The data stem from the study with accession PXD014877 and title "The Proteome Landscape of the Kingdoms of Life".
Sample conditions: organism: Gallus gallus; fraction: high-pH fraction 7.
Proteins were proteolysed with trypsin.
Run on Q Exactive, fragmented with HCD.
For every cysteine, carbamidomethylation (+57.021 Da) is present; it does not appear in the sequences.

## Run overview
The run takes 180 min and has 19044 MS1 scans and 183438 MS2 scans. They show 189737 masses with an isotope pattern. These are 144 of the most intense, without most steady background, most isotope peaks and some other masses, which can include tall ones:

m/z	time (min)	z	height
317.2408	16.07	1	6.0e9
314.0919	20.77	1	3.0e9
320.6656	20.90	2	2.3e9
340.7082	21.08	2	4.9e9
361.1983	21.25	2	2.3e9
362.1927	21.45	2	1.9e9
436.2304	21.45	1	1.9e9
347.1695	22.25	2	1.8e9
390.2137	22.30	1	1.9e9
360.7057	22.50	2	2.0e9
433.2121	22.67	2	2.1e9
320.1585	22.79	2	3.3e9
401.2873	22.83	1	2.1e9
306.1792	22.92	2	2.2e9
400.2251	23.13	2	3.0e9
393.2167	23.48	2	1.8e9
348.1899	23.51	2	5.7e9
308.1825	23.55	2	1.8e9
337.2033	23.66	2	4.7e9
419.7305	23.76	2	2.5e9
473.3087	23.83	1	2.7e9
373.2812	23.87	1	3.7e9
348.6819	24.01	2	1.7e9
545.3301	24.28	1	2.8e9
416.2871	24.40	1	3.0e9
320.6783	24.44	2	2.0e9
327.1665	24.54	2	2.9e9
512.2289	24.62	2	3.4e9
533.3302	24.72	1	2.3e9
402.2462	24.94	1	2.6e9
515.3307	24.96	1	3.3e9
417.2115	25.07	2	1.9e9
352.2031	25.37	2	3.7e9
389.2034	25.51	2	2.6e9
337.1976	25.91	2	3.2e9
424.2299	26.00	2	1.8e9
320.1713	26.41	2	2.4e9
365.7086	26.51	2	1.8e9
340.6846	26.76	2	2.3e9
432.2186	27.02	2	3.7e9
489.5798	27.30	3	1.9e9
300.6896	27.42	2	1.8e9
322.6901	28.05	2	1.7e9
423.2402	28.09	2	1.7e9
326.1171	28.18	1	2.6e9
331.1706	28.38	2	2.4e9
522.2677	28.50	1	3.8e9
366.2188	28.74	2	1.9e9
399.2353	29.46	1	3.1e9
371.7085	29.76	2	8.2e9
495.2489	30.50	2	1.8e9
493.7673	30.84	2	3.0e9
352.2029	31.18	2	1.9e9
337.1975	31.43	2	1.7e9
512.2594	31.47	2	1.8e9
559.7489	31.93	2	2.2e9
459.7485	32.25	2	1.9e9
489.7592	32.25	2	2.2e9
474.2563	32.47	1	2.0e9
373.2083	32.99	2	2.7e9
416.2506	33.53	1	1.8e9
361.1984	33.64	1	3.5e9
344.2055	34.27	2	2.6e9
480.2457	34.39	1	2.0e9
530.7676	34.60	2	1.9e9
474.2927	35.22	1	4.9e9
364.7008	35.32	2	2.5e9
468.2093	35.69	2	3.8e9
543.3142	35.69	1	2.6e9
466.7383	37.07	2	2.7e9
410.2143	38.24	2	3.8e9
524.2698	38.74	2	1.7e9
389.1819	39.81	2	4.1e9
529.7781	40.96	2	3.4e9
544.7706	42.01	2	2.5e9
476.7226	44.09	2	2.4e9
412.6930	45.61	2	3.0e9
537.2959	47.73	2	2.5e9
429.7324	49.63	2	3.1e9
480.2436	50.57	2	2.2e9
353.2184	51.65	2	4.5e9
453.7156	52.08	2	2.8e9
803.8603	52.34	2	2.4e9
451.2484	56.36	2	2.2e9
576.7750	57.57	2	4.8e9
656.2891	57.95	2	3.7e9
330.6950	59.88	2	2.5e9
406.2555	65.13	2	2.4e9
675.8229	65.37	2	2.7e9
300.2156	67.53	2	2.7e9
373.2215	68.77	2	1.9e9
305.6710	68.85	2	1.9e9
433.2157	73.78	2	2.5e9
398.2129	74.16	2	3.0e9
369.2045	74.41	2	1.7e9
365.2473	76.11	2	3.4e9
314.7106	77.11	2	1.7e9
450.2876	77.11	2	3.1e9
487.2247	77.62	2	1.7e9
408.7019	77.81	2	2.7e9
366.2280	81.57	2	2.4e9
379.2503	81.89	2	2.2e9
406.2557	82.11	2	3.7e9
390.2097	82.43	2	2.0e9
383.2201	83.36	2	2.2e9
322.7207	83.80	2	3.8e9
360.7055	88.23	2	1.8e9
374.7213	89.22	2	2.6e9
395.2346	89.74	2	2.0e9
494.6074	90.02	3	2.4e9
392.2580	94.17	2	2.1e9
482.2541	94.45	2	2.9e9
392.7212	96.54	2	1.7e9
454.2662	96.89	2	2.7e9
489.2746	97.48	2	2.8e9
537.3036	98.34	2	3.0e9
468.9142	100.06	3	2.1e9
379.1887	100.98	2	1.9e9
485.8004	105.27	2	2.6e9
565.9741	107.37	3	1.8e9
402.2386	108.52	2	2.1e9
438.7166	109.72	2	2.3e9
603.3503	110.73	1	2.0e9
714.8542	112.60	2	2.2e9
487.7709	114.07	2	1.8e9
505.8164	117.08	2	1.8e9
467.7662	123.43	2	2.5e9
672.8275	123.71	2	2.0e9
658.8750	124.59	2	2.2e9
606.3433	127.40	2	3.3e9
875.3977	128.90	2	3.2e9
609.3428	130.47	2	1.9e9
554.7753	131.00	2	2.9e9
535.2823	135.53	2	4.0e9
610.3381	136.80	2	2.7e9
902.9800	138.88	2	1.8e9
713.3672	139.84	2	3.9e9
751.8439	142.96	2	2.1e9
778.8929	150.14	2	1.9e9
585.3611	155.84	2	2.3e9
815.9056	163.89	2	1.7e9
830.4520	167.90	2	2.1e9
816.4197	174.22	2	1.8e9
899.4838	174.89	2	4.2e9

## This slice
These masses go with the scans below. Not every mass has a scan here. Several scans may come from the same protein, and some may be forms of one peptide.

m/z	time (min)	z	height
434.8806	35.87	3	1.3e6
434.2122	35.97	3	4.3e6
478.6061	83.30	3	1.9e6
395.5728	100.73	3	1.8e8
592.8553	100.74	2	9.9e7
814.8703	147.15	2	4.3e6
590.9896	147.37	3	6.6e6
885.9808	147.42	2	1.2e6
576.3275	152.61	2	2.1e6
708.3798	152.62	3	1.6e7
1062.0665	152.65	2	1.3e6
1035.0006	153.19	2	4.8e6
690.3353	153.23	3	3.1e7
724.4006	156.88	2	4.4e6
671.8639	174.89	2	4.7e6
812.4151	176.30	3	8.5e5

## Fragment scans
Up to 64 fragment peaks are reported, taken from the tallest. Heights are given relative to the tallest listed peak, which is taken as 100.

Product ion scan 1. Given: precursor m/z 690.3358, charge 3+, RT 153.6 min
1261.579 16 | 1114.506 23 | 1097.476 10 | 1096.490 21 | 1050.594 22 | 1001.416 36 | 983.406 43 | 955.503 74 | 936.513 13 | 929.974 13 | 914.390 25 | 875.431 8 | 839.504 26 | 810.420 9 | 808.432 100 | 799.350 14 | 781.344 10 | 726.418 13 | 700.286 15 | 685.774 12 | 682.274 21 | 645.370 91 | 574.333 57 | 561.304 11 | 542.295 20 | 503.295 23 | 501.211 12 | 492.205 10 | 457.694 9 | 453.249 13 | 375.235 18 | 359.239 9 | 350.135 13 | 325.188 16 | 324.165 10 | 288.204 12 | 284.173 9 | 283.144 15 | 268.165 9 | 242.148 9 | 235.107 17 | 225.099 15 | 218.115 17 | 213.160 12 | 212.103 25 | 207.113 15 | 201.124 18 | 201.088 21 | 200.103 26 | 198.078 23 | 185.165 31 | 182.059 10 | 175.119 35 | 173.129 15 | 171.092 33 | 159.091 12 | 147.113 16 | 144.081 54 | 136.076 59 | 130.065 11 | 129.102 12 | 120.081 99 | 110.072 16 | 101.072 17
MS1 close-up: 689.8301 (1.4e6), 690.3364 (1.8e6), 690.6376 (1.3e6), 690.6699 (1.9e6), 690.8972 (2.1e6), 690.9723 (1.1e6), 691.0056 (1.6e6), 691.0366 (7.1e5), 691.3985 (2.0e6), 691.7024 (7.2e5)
Assignments: 808.432 (y7), 120.081 (F immonium), 645.370 (y6), 955.503 (y8), 136.076 (Y immonium), 574.333 (y5), 983.406 (b10-18), 1001.416 (b10), 175.119 (y1), 200.103 (int AQ), 914.390 (b9), 503.295 (y4), 1114.506 (b11), 1096.490 (b11-18), 682.274 (b7-18), 201.124 (int SL), 375.235 (y3), 235.107 (int YA), 101.072 (Q immonium), 110.072 (H immonium), 1261.579 (b12), 700.286 (b7), 173.129 (int SL-28), 225.099 (b2), 207.113 (int YA-28), 799.350 (b8), 501.211 (b10^2), 288.204 (y2), 781.344 (b8-18), 324.165 (b3), 492.205 (b10-18^2), 457.694 (b9^2)
Candidates:
#1 SHVDSSSVDSLFYAAQSIR 0.99
Protein: Dolichyl-diphosphooligosaccharide--protein glycosyltransferase subunit 2 (RPN2, A0A8V0ZNL3)

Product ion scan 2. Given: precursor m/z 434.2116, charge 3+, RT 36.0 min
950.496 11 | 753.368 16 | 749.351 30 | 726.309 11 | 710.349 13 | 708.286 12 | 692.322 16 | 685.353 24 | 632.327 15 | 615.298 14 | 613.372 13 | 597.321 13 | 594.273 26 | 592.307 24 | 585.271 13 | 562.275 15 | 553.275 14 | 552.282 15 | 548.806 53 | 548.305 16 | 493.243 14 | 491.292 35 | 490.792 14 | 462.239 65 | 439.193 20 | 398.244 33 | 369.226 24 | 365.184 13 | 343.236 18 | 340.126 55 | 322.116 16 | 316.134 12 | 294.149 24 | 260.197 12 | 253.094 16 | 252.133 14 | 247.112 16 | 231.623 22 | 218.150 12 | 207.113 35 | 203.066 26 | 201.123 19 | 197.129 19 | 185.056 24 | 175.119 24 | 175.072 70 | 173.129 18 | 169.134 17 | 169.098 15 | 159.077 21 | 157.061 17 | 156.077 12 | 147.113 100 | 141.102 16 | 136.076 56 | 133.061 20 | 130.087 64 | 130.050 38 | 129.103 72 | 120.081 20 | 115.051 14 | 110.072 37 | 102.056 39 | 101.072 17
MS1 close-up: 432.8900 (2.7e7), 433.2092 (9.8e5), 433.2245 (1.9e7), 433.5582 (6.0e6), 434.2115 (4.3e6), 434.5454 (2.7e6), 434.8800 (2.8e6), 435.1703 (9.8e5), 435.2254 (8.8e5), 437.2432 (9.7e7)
Assignments: 147.113 (y1), 129.103 (y1-18), 462.239 (y4), 130.087 (y1-17), 340.126 (int SDH), 102.056 (E immonium), 110.072 (H immonium), 398.244 (y4-64), 749.351 (y7), 594.273 (y11^2), 294.149 (y2), 685.353 (y7-64), 231.623 (y4^2), 439.193 (int SDHV), 201.123 (b2), 173.129 (a2), 322.116 (int SDH-18), 562.275 (y11-64^2), 552.282 (b5), 493.243 (y9^2), 585.271 (y11-18^2), 365.184 (y3), 710.349 (b7), 316.134 (int PAM[Oxidation])
Candidates:
#1 LSDHVGTEPAM[Oxidation]K 0.99
Protein: Dolichyl-diphosphooligosaccharide--protein glycosyltransferase subunit 2 (RPN2, A0A8V0ZNL3)

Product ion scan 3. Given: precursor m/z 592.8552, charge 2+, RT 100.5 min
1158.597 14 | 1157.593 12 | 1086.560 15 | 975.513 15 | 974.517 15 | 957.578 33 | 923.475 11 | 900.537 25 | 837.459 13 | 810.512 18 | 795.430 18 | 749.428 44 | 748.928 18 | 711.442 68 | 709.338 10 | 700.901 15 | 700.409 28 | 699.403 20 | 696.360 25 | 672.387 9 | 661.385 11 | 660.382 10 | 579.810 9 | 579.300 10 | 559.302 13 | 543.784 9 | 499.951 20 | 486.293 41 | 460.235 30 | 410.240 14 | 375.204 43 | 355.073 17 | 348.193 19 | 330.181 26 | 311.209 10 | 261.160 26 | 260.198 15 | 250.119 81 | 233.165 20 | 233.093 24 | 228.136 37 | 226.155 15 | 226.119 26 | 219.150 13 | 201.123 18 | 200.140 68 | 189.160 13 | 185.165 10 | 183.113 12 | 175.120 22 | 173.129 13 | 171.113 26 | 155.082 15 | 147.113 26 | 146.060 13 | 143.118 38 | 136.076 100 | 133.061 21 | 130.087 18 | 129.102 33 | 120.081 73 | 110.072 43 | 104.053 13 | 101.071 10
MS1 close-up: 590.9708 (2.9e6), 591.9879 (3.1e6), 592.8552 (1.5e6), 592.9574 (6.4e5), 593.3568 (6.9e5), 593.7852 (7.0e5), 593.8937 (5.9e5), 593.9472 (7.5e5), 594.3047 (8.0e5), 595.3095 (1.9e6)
Assignments: 120.081 (F immonium), 711.442 (y6), 200.140 (a2), 375.204 (b3), 486.293 (y4), 228.136 (b2), 129.102 (y1-18), 957.578 (y8), 147.113 (y1), 810.512 (y7), 130.087 (y1-17), 260.198 (y2)
Candidates:
#1 NLFVPKPEIK 0.99
Protein: Dolichyl-diphosphooligosaccharide--protein glycosyltransferase subunit 2 (RPN2, A0A8V0ZNL3)

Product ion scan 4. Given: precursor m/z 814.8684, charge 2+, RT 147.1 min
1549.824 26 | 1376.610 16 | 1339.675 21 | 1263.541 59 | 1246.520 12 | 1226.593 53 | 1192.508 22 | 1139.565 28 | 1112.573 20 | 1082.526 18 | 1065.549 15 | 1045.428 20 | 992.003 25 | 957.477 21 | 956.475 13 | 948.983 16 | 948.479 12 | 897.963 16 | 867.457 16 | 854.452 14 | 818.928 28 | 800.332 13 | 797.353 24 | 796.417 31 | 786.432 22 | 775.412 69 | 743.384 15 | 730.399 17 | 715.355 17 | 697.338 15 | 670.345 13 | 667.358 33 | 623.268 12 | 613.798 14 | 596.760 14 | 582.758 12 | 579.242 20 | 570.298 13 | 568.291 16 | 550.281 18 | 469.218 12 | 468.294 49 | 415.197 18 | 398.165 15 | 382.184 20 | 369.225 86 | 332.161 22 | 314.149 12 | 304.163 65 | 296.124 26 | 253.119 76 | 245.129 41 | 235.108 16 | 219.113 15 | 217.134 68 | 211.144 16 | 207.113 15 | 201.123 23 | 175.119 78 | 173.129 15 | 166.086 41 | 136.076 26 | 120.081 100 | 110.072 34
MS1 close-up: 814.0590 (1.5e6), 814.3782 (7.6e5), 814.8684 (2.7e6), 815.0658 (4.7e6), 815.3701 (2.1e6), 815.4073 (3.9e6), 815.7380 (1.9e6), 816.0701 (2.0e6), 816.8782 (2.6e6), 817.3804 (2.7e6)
Assignments: 120.081 (F immonium), 253.119 (y2), 1263.541 (b12), 166.086 (y1), 110.072 (H immonium), 1192.508 (b11), 579.242 (b6), 1045.428 (b10), 1376.610 (b13), 235.108 (y2-18), 596.760 (b11^2), 1246.520 (b12-17), 623.268 (b12-18^2)
Candidates:
#1 GSFTADSHQNFALSF 0.75
Protein: Dolichyl-diphosphooligosaccharide--protein glycosyltransferase subunit 2 (RPN2, A0A8V0ZNL3), if the peptide is right

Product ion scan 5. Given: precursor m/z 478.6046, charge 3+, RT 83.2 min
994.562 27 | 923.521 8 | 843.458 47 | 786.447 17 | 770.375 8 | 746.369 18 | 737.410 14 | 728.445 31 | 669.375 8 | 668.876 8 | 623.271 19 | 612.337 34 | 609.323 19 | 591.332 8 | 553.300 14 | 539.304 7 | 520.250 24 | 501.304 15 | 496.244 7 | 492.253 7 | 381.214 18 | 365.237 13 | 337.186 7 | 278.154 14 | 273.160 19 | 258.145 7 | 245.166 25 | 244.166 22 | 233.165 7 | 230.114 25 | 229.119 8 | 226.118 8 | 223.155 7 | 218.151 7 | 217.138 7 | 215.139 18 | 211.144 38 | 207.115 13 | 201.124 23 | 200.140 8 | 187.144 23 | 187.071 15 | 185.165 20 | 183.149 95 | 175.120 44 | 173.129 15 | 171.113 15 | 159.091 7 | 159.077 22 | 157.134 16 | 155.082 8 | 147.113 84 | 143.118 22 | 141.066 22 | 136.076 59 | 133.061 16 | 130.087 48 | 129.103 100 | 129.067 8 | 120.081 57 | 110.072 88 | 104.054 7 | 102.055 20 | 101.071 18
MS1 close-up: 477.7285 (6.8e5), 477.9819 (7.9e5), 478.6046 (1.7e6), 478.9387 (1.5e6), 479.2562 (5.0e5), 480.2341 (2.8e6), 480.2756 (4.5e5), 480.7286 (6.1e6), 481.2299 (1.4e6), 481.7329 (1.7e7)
Assignments: 129.103 (y1-18), 183.149 (a2), 147.113 (y1), 136.076 (Y immonium), 130.087 (y1-17), 211.144 (b2), 612.337 (y11^2), 994.562 (y9), 201.124 (y2-17), 609.323 (y5), 381.214 (y3), 101.071 (Q immonium), 553.300 (y10-17^2), 923.521 (y8), 669.375 (y12^2+i), 668.876 (y12^2), 200.140 (y2-18), 496.244 (y4), 258.145 (int ASV), 218.151 (y2)
Candidates:
#1 PLTQASVKLDYAK 0.99
Protein: Dolichyl-diphosphooligosaccharide--protein glycosyltransferase subunit 2 (RPN2, A0A8V0ZNL3)

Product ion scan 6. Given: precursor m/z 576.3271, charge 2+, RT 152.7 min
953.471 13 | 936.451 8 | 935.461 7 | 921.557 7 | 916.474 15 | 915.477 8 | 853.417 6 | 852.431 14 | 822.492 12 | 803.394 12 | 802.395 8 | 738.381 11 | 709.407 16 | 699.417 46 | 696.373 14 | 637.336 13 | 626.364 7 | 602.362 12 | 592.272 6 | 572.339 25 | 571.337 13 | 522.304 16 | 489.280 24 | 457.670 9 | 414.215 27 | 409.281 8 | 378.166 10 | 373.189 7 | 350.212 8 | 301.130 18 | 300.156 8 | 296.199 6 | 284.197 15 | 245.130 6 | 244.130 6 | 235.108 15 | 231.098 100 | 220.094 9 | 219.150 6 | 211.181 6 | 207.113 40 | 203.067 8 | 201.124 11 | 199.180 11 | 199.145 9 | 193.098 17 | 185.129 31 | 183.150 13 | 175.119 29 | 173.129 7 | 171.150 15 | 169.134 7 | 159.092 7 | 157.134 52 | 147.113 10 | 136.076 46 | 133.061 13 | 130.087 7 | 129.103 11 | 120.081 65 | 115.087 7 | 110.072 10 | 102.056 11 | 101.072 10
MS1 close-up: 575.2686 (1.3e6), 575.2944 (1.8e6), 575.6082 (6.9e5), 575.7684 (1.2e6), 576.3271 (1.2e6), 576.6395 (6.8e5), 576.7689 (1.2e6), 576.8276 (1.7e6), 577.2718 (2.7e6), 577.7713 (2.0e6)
Assignments: 231.098 (y2), 136.076 (Y immonium), 414.215 (b3), 301.130 (b2), 709.407 (b6), 822.492 (b7), 110.072 (H immonium), 409.281 (int LPVV), 921.557 (b8), 296.199 (int PVV)
Candidates:
#1 YHLPVVIVPD 0.98
Protein: Dolichyl-diphosphooligosaccharide--protein glycosyltransferase subunit 2 (RPN2, A0A8V0ZNL3)

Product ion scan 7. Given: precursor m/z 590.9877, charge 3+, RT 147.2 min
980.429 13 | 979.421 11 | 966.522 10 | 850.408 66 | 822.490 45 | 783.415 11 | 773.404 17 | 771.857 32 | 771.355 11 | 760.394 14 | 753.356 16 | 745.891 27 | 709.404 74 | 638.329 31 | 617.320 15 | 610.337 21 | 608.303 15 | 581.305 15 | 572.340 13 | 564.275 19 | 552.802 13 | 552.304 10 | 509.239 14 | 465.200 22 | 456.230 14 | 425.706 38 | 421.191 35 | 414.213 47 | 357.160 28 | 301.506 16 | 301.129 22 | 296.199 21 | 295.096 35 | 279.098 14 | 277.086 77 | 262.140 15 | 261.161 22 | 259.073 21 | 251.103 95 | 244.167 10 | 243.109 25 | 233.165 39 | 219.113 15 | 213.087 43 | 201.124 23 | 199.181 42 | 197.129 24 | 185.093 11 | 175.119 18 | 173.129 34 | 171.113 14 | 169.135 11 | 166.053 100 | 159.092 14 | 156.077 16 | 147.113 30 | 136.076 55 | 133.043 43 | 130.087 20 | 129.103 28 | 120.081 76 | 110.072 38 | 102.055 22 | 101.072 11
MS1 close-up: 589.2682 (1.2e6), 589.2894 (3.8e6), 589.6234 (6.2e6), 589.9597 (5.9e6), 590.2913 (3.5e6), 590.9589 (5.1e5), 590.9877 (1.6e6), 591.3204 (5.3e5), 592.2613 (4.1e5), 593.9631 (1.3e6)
Compared with scan 6, the neutral mass is about 619.30 Da heavier. Recurring here: scan 6's b2, b3, b6 and b7. Moved by the same mass: that scan's y2 to 850.408 (y9 here).
Assignments: 709.404 (b6), 850.408 (y9), 136.076 (Y immonium), 414.213 (b3), 822.490 (b7), 425.706 (y9^2), 110.072 (H immonium), 638.329 (y7), 243.109 (y2), 301.129 (b2), 610.337 (b5), 296.199 (int PVV), 753.356 (y8), 156.077 (y1), 581.305 (y6), 509.239 (int PDGPAA)
Candidates:
#1 YHLPVVIVPDGPAAVSH 0.99
Protein: Dolichyl-diphosphooligosaccharide--protein glycosyltransferase subunit 2 (RPN2, A0A8V0ZNL3)

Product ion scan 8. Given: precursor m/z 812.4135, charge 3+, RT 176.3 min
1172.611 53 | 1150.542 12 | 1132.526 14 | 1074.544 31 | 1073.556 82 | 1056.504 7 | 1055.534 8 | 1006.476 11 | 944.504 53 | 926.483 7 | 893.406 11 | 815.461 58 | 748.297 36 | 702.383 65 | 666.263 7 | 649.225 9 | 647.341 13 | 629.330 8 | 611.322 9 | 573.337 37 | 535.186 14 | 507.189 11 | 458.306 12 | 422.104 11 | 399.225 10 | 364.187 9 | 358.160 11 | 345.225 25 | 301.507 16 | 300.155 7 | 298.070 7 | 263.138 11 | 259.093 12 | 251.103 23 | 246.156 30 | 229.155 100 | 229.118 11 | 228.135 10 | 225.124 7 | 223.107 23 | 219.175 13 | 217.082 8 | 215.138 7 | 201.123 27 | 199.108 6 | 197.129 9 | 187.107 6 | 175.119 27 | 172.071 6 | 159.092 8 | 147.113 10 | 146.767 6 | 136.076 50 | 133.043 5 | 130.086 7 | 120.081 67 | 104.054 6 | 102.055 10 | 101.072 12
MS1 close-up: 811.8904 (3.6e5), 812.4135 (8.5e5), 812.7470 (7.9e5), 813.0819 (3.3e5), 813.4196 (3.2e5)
Assignments: 1073.556 (y9), 702.383 (y6), 815.461 (y7), 944.504 (y8), 1172.611 (y10), 136.076 (Y immonium), 573.337 (y5), 246.156 (y2), 175.119 (y1), 201.123 (int LS), 345.225 (y3), 251.103 (b2), 223.107 (a2), 1132.526 (b11-18), 1150.542 (b11), 458.306 (y4), 101.072 (Q immonium), 259.093 (int EE), 1006.476 (b9), 893.406 (b8), 358.160 (int VEE), 229.118 (int DL), 102.055 (E immonium), 399.225 (y7-18^2), 364.187 (b3), 1055.534 (y9-18), 300.155 (int ADL), 926.483 (y8-18)
Candidates:
#1 SYLSQQADLSGIVEEIEDLVAR 0.99
Protein: Dolichyl-diphosphooligosaccharide--protein glycosyltransferase subunit 2 (RPN2, A0A8V0ZNL3)

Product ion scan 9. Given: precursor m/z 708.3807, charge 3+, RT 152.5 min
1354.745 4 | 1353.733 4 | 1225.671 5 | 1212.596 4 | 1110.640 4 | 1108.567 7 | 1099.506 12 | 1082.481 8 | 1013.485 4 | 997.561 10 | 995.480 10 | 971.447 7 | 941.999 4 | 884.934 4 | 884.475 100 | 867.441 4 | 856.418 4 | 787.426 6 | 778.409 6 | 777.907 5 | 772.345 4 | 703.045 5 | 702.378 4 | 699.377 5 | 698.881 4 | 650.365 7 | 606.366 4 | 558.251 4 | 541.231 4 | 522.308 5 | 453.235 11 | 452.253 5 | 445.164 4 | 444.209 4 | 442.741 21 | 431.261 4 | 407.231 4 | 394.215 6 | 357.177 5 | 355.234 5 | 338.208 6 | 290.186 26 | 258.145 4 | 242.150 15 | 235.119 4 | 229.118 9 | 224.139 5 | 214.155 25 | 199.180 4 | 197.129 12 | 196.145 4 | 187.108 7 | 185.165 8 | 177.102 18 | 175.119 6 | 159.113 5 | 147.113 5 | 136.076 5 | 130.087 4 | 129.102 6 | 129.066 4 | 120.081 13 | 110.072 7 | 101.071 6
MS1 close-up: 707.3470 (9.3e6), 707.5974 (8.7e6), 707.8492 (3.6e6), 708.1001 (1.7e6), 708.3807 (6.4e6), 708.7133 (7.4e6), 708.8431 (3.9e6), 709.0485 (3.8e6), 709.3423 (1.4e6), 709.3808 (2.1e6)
Assignments: 884.475 (y7), 214.155 (a2), 442.741 (y7^2), 242.150 (b2), 120.081 (F immonium), 453.235 (b4-17), 995.480 (b10-18), 997.561 (y8), 229.118 (int ID), 650.365 (y5), 1108.567 (b11-18), 110.072 (H immonium), 175.119 (y1), 787.426 (y6), 394.215 (y6^2), 338.208 (b3-17), 101.071 (a1), 778.409 (y14^2+i), 355.234 (b3), 1225.671 (y10), 777.907 (y14^2), 452.253 (b4-18), 522.308 (y4), 357.177 (int GADL), 224.139 (b2-18), 1110.640 (y9), 702.378 (parent-18^3), 867.441 (y7-17), 129.066 (int GA), 235.119 (int PH), 1013.485 (b10), 1354.745 (y12+i), 1353.733 (y12)
Candidates:
#1 QLIDVNSGADLIPHQTFVR 0.99
Protein: Dolichyl-diphosphooligosaccharide--protein glycosyltransferase subunit 2 (RPN2, A0A8V0ZNL3)

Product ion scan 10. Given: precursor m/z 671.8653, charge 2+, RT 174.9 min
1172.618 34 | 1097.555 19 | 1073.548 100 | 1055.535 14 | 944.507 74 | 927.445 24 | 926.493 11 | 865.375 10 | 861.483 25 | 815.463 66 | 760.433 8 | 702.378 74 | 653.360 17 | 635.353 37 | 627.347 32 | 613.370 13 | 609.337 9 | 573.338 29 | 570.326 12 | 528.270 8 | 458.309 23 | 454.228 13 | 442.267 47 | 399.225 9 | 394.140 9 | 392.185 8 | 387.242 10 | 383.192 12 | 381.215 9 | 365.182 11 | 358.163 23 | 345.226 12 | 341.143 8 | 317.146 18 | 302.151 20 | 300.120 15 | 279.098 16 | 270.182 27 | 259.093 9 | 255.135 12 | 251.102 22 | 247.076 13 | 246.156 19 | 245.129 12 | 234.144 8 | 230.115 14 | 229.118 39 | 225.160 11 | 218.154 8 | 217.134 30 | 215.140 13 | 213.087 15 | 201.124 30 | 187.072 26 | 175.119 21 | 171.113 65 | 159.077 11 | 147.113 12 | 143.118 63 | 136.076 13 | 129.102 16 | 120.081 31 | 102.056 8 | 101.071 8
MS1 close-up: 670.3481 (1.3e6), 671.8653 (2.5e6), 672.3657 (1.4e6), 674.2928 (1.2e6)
Relative to scan 8, this peptide measures about 1092.50 Da lighter. Shared peaks include scan 8's y3, y4, y5, y6, y7, y8, y9 and y10.
Assignments: 1073.548 (y9), 702.378 (y6), 944.507 (y8), 815.463 (y7), 171.113 (b2), 143.118 (a2), 229.118 (int VE), 1172.618 (y10), 201.124 (int VE-28), 573.338 (y5), 270.182 (b3), 358.163 (int VEE), 458.309 (y4), 175.119 (y1), 246.156 (y2), 1055.535 (y9-18), 345.226 (y3), 926.493 (y8-18), 259.093 (int EE), 399.225 (b4), 381.215 (b4-18), 528.270 (b5), 102.056 (E immonium)
Candidates:
#1 GIVEEIEDLVAR 0.99
Protein: Dolichyl-diphosphooligosaccharide--protein glycosyltransferase subunit 2 (RPN2, A0A8V0ZNL3)

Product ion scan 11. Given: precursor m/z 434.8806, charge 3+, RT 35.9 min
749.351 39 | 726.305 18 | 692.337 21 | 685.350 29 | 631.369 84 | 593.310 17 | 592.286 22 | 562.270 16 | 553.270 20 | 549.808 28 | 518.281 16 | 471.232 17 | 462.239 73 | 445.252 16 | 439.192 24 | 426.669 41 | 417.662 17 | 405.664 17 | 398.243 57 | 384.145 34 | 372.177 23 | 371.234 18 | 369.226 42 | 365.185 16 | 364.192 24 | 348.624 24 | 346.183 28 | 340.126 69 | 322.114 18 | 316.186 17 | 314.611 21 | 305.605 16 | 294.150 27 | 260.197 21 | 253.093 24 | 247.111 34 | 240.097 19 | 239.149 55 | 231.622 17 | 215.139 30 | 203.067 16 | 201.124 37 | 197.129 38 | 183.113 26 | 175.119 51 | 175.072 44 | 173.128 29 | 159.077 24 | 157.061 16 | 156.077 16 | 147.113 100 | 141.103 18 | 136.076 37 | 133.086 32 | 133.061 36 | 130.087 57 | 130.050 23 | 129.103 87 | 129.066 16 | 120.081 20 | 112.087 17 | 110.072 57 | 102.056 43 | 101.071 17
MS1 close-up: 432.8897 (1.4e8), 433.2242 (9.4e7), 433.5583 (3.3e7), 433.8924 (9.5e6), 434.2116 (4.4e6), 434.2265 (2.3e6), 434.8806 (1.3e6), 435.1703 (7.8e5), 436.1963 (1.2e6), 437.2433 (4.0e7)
Assignments: 147.113 (y1), 129.103 (y1-18), 462.239 (y4), 340.126 (int SDH), 110.072 (H immonium), 398.243 (y4-64), 130.087 (y1-17), 102.056 (E immonium), 749.351 (y7), 201.124 (b2), 685.350 (y7-64), 173.128 (a2), 294.150 (y2), 183.113 (b2-18), 439.192 (int SDHV), 692.337 (y6), 322.114 (int SDH-18), 231.622 (y4^2), 365.185 (y3)
Candidates:
#1 LSDHVGTEPAM[Oxidation]K at M+2 0.99
Protein: Dolichyl-diphosphooligosaccharide--protein glycosyltransferase subunit 2 (RPN2, A0A8V0ZNL3)

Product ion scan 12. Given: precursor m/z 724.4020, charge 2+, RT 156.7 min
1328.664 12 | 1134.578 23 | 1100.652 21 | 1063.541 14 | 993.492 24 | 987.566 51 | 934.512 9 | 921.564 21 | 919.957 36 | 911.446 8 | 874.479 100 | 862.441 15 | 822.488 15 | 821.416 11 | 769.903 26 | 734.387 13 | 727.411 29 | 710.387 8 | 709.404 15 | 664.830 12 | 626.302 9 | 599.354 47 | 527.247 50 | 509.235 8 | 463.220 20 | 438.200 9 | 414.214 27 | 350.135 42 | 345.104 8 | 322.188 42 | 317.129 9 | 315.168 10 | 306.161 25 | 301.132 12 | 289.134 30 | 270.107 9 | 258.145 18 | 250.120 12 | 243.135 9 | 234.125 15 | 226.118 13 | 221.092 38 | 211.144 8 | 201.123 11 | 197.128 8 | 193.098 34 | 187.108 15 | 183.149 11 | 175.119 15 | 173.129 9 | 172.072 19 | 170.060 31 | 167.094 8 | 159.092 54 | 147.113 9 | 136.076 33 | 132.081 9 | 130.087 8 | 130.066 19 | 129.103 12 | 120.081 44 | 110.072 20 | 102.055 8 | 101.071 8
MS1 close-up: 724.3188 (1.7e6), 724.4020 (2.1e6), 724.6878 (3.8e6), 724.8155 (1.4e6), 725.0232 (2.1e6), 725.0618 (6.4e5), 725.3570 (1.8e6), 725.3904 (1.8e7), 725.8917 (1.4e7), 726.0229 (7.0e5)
Compared with scan 6, this peptide measures about 296.15 Da heavier. Recurring here: scan 6's b2, b3, b6, b7 and b8. Moved by the same mass: that scan's y2 to 527.247 (y6 here).
Assignments: 527.247 (y6), 136.076 (Y immonium), 414.214 (b3), 921.564 (b8), 110.072 (H immonium), 258.145 (y3), 709.404 (b6), 822.488 (b7), 301.132 (b2), 315.168 (y4), 509.235 (y6-18)
Candidates:
#1 YHLPVVIVPDGPAA 0.99
Protein: Dolichyl-diphosphooligosaccharide--protein glycosyltransferase subunit 2 (RPN2, A0A8V0ZNL3)

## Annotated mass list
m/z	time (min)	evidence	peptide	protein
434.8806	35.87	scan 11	LSDHVGTEPAM[Oxidation]K at M+2	RPN2
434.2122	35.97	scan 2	LSDHVGTEPAM[Oxidation]K	RPN2
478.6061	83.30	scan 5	PLTQASVKLDYAK	RPN2
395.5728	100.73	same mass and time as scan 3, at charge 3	NLFVPKPEIK	RPN2
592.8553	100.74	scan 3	NLFVPKPEIK	RPN2
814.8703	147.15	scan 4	GSFTADSHQNFALSF (uncertain)	RPN2, if the peptide is right
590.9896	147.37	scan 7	YHLPVVIVPDGPAAVSH	RPN2
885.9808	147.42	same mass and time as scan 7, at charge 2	YHLPVVIVPDGPAAVSH	RPN2
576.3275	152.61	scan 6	YHLPVVIVPD	RPN2
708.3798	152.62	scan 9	QLIDVNSGADLIPHQTFVR	RPN2
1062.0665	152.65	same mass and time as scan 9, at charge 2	QLIDVNSGADLIPHQTFVR	RPN2
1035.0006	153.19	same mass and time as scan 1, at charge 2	SHVDSSSVDSLFYAAQSIR	RPN2
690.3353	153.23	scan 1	SHVDSSSVDSLFYAAQSIR	RPN2
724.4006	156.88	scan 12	YHLPVVIVPDGPAA	RPN2
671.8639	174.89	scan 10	GIVEEIEDLVAR	RPN2
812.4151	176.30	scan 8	SYLSQQADLSGIVEEIEDLVAR	RPN2

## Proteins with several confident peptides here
- Scans 1, 2, 3, 5, 6, 7, 8, 9, 10, 11 and 12: 10 peptides of Dolichyl-diphosphooligosaccharide--protein glycosyltransferase subunit 2 (RPN2, A0A8V0ZNL3). These scans cover residues 123-141, 215-236, 264-275, 313-329, 345-357, 465-483 and 564-573 of its 690 residues. Scan 4 may belong here too.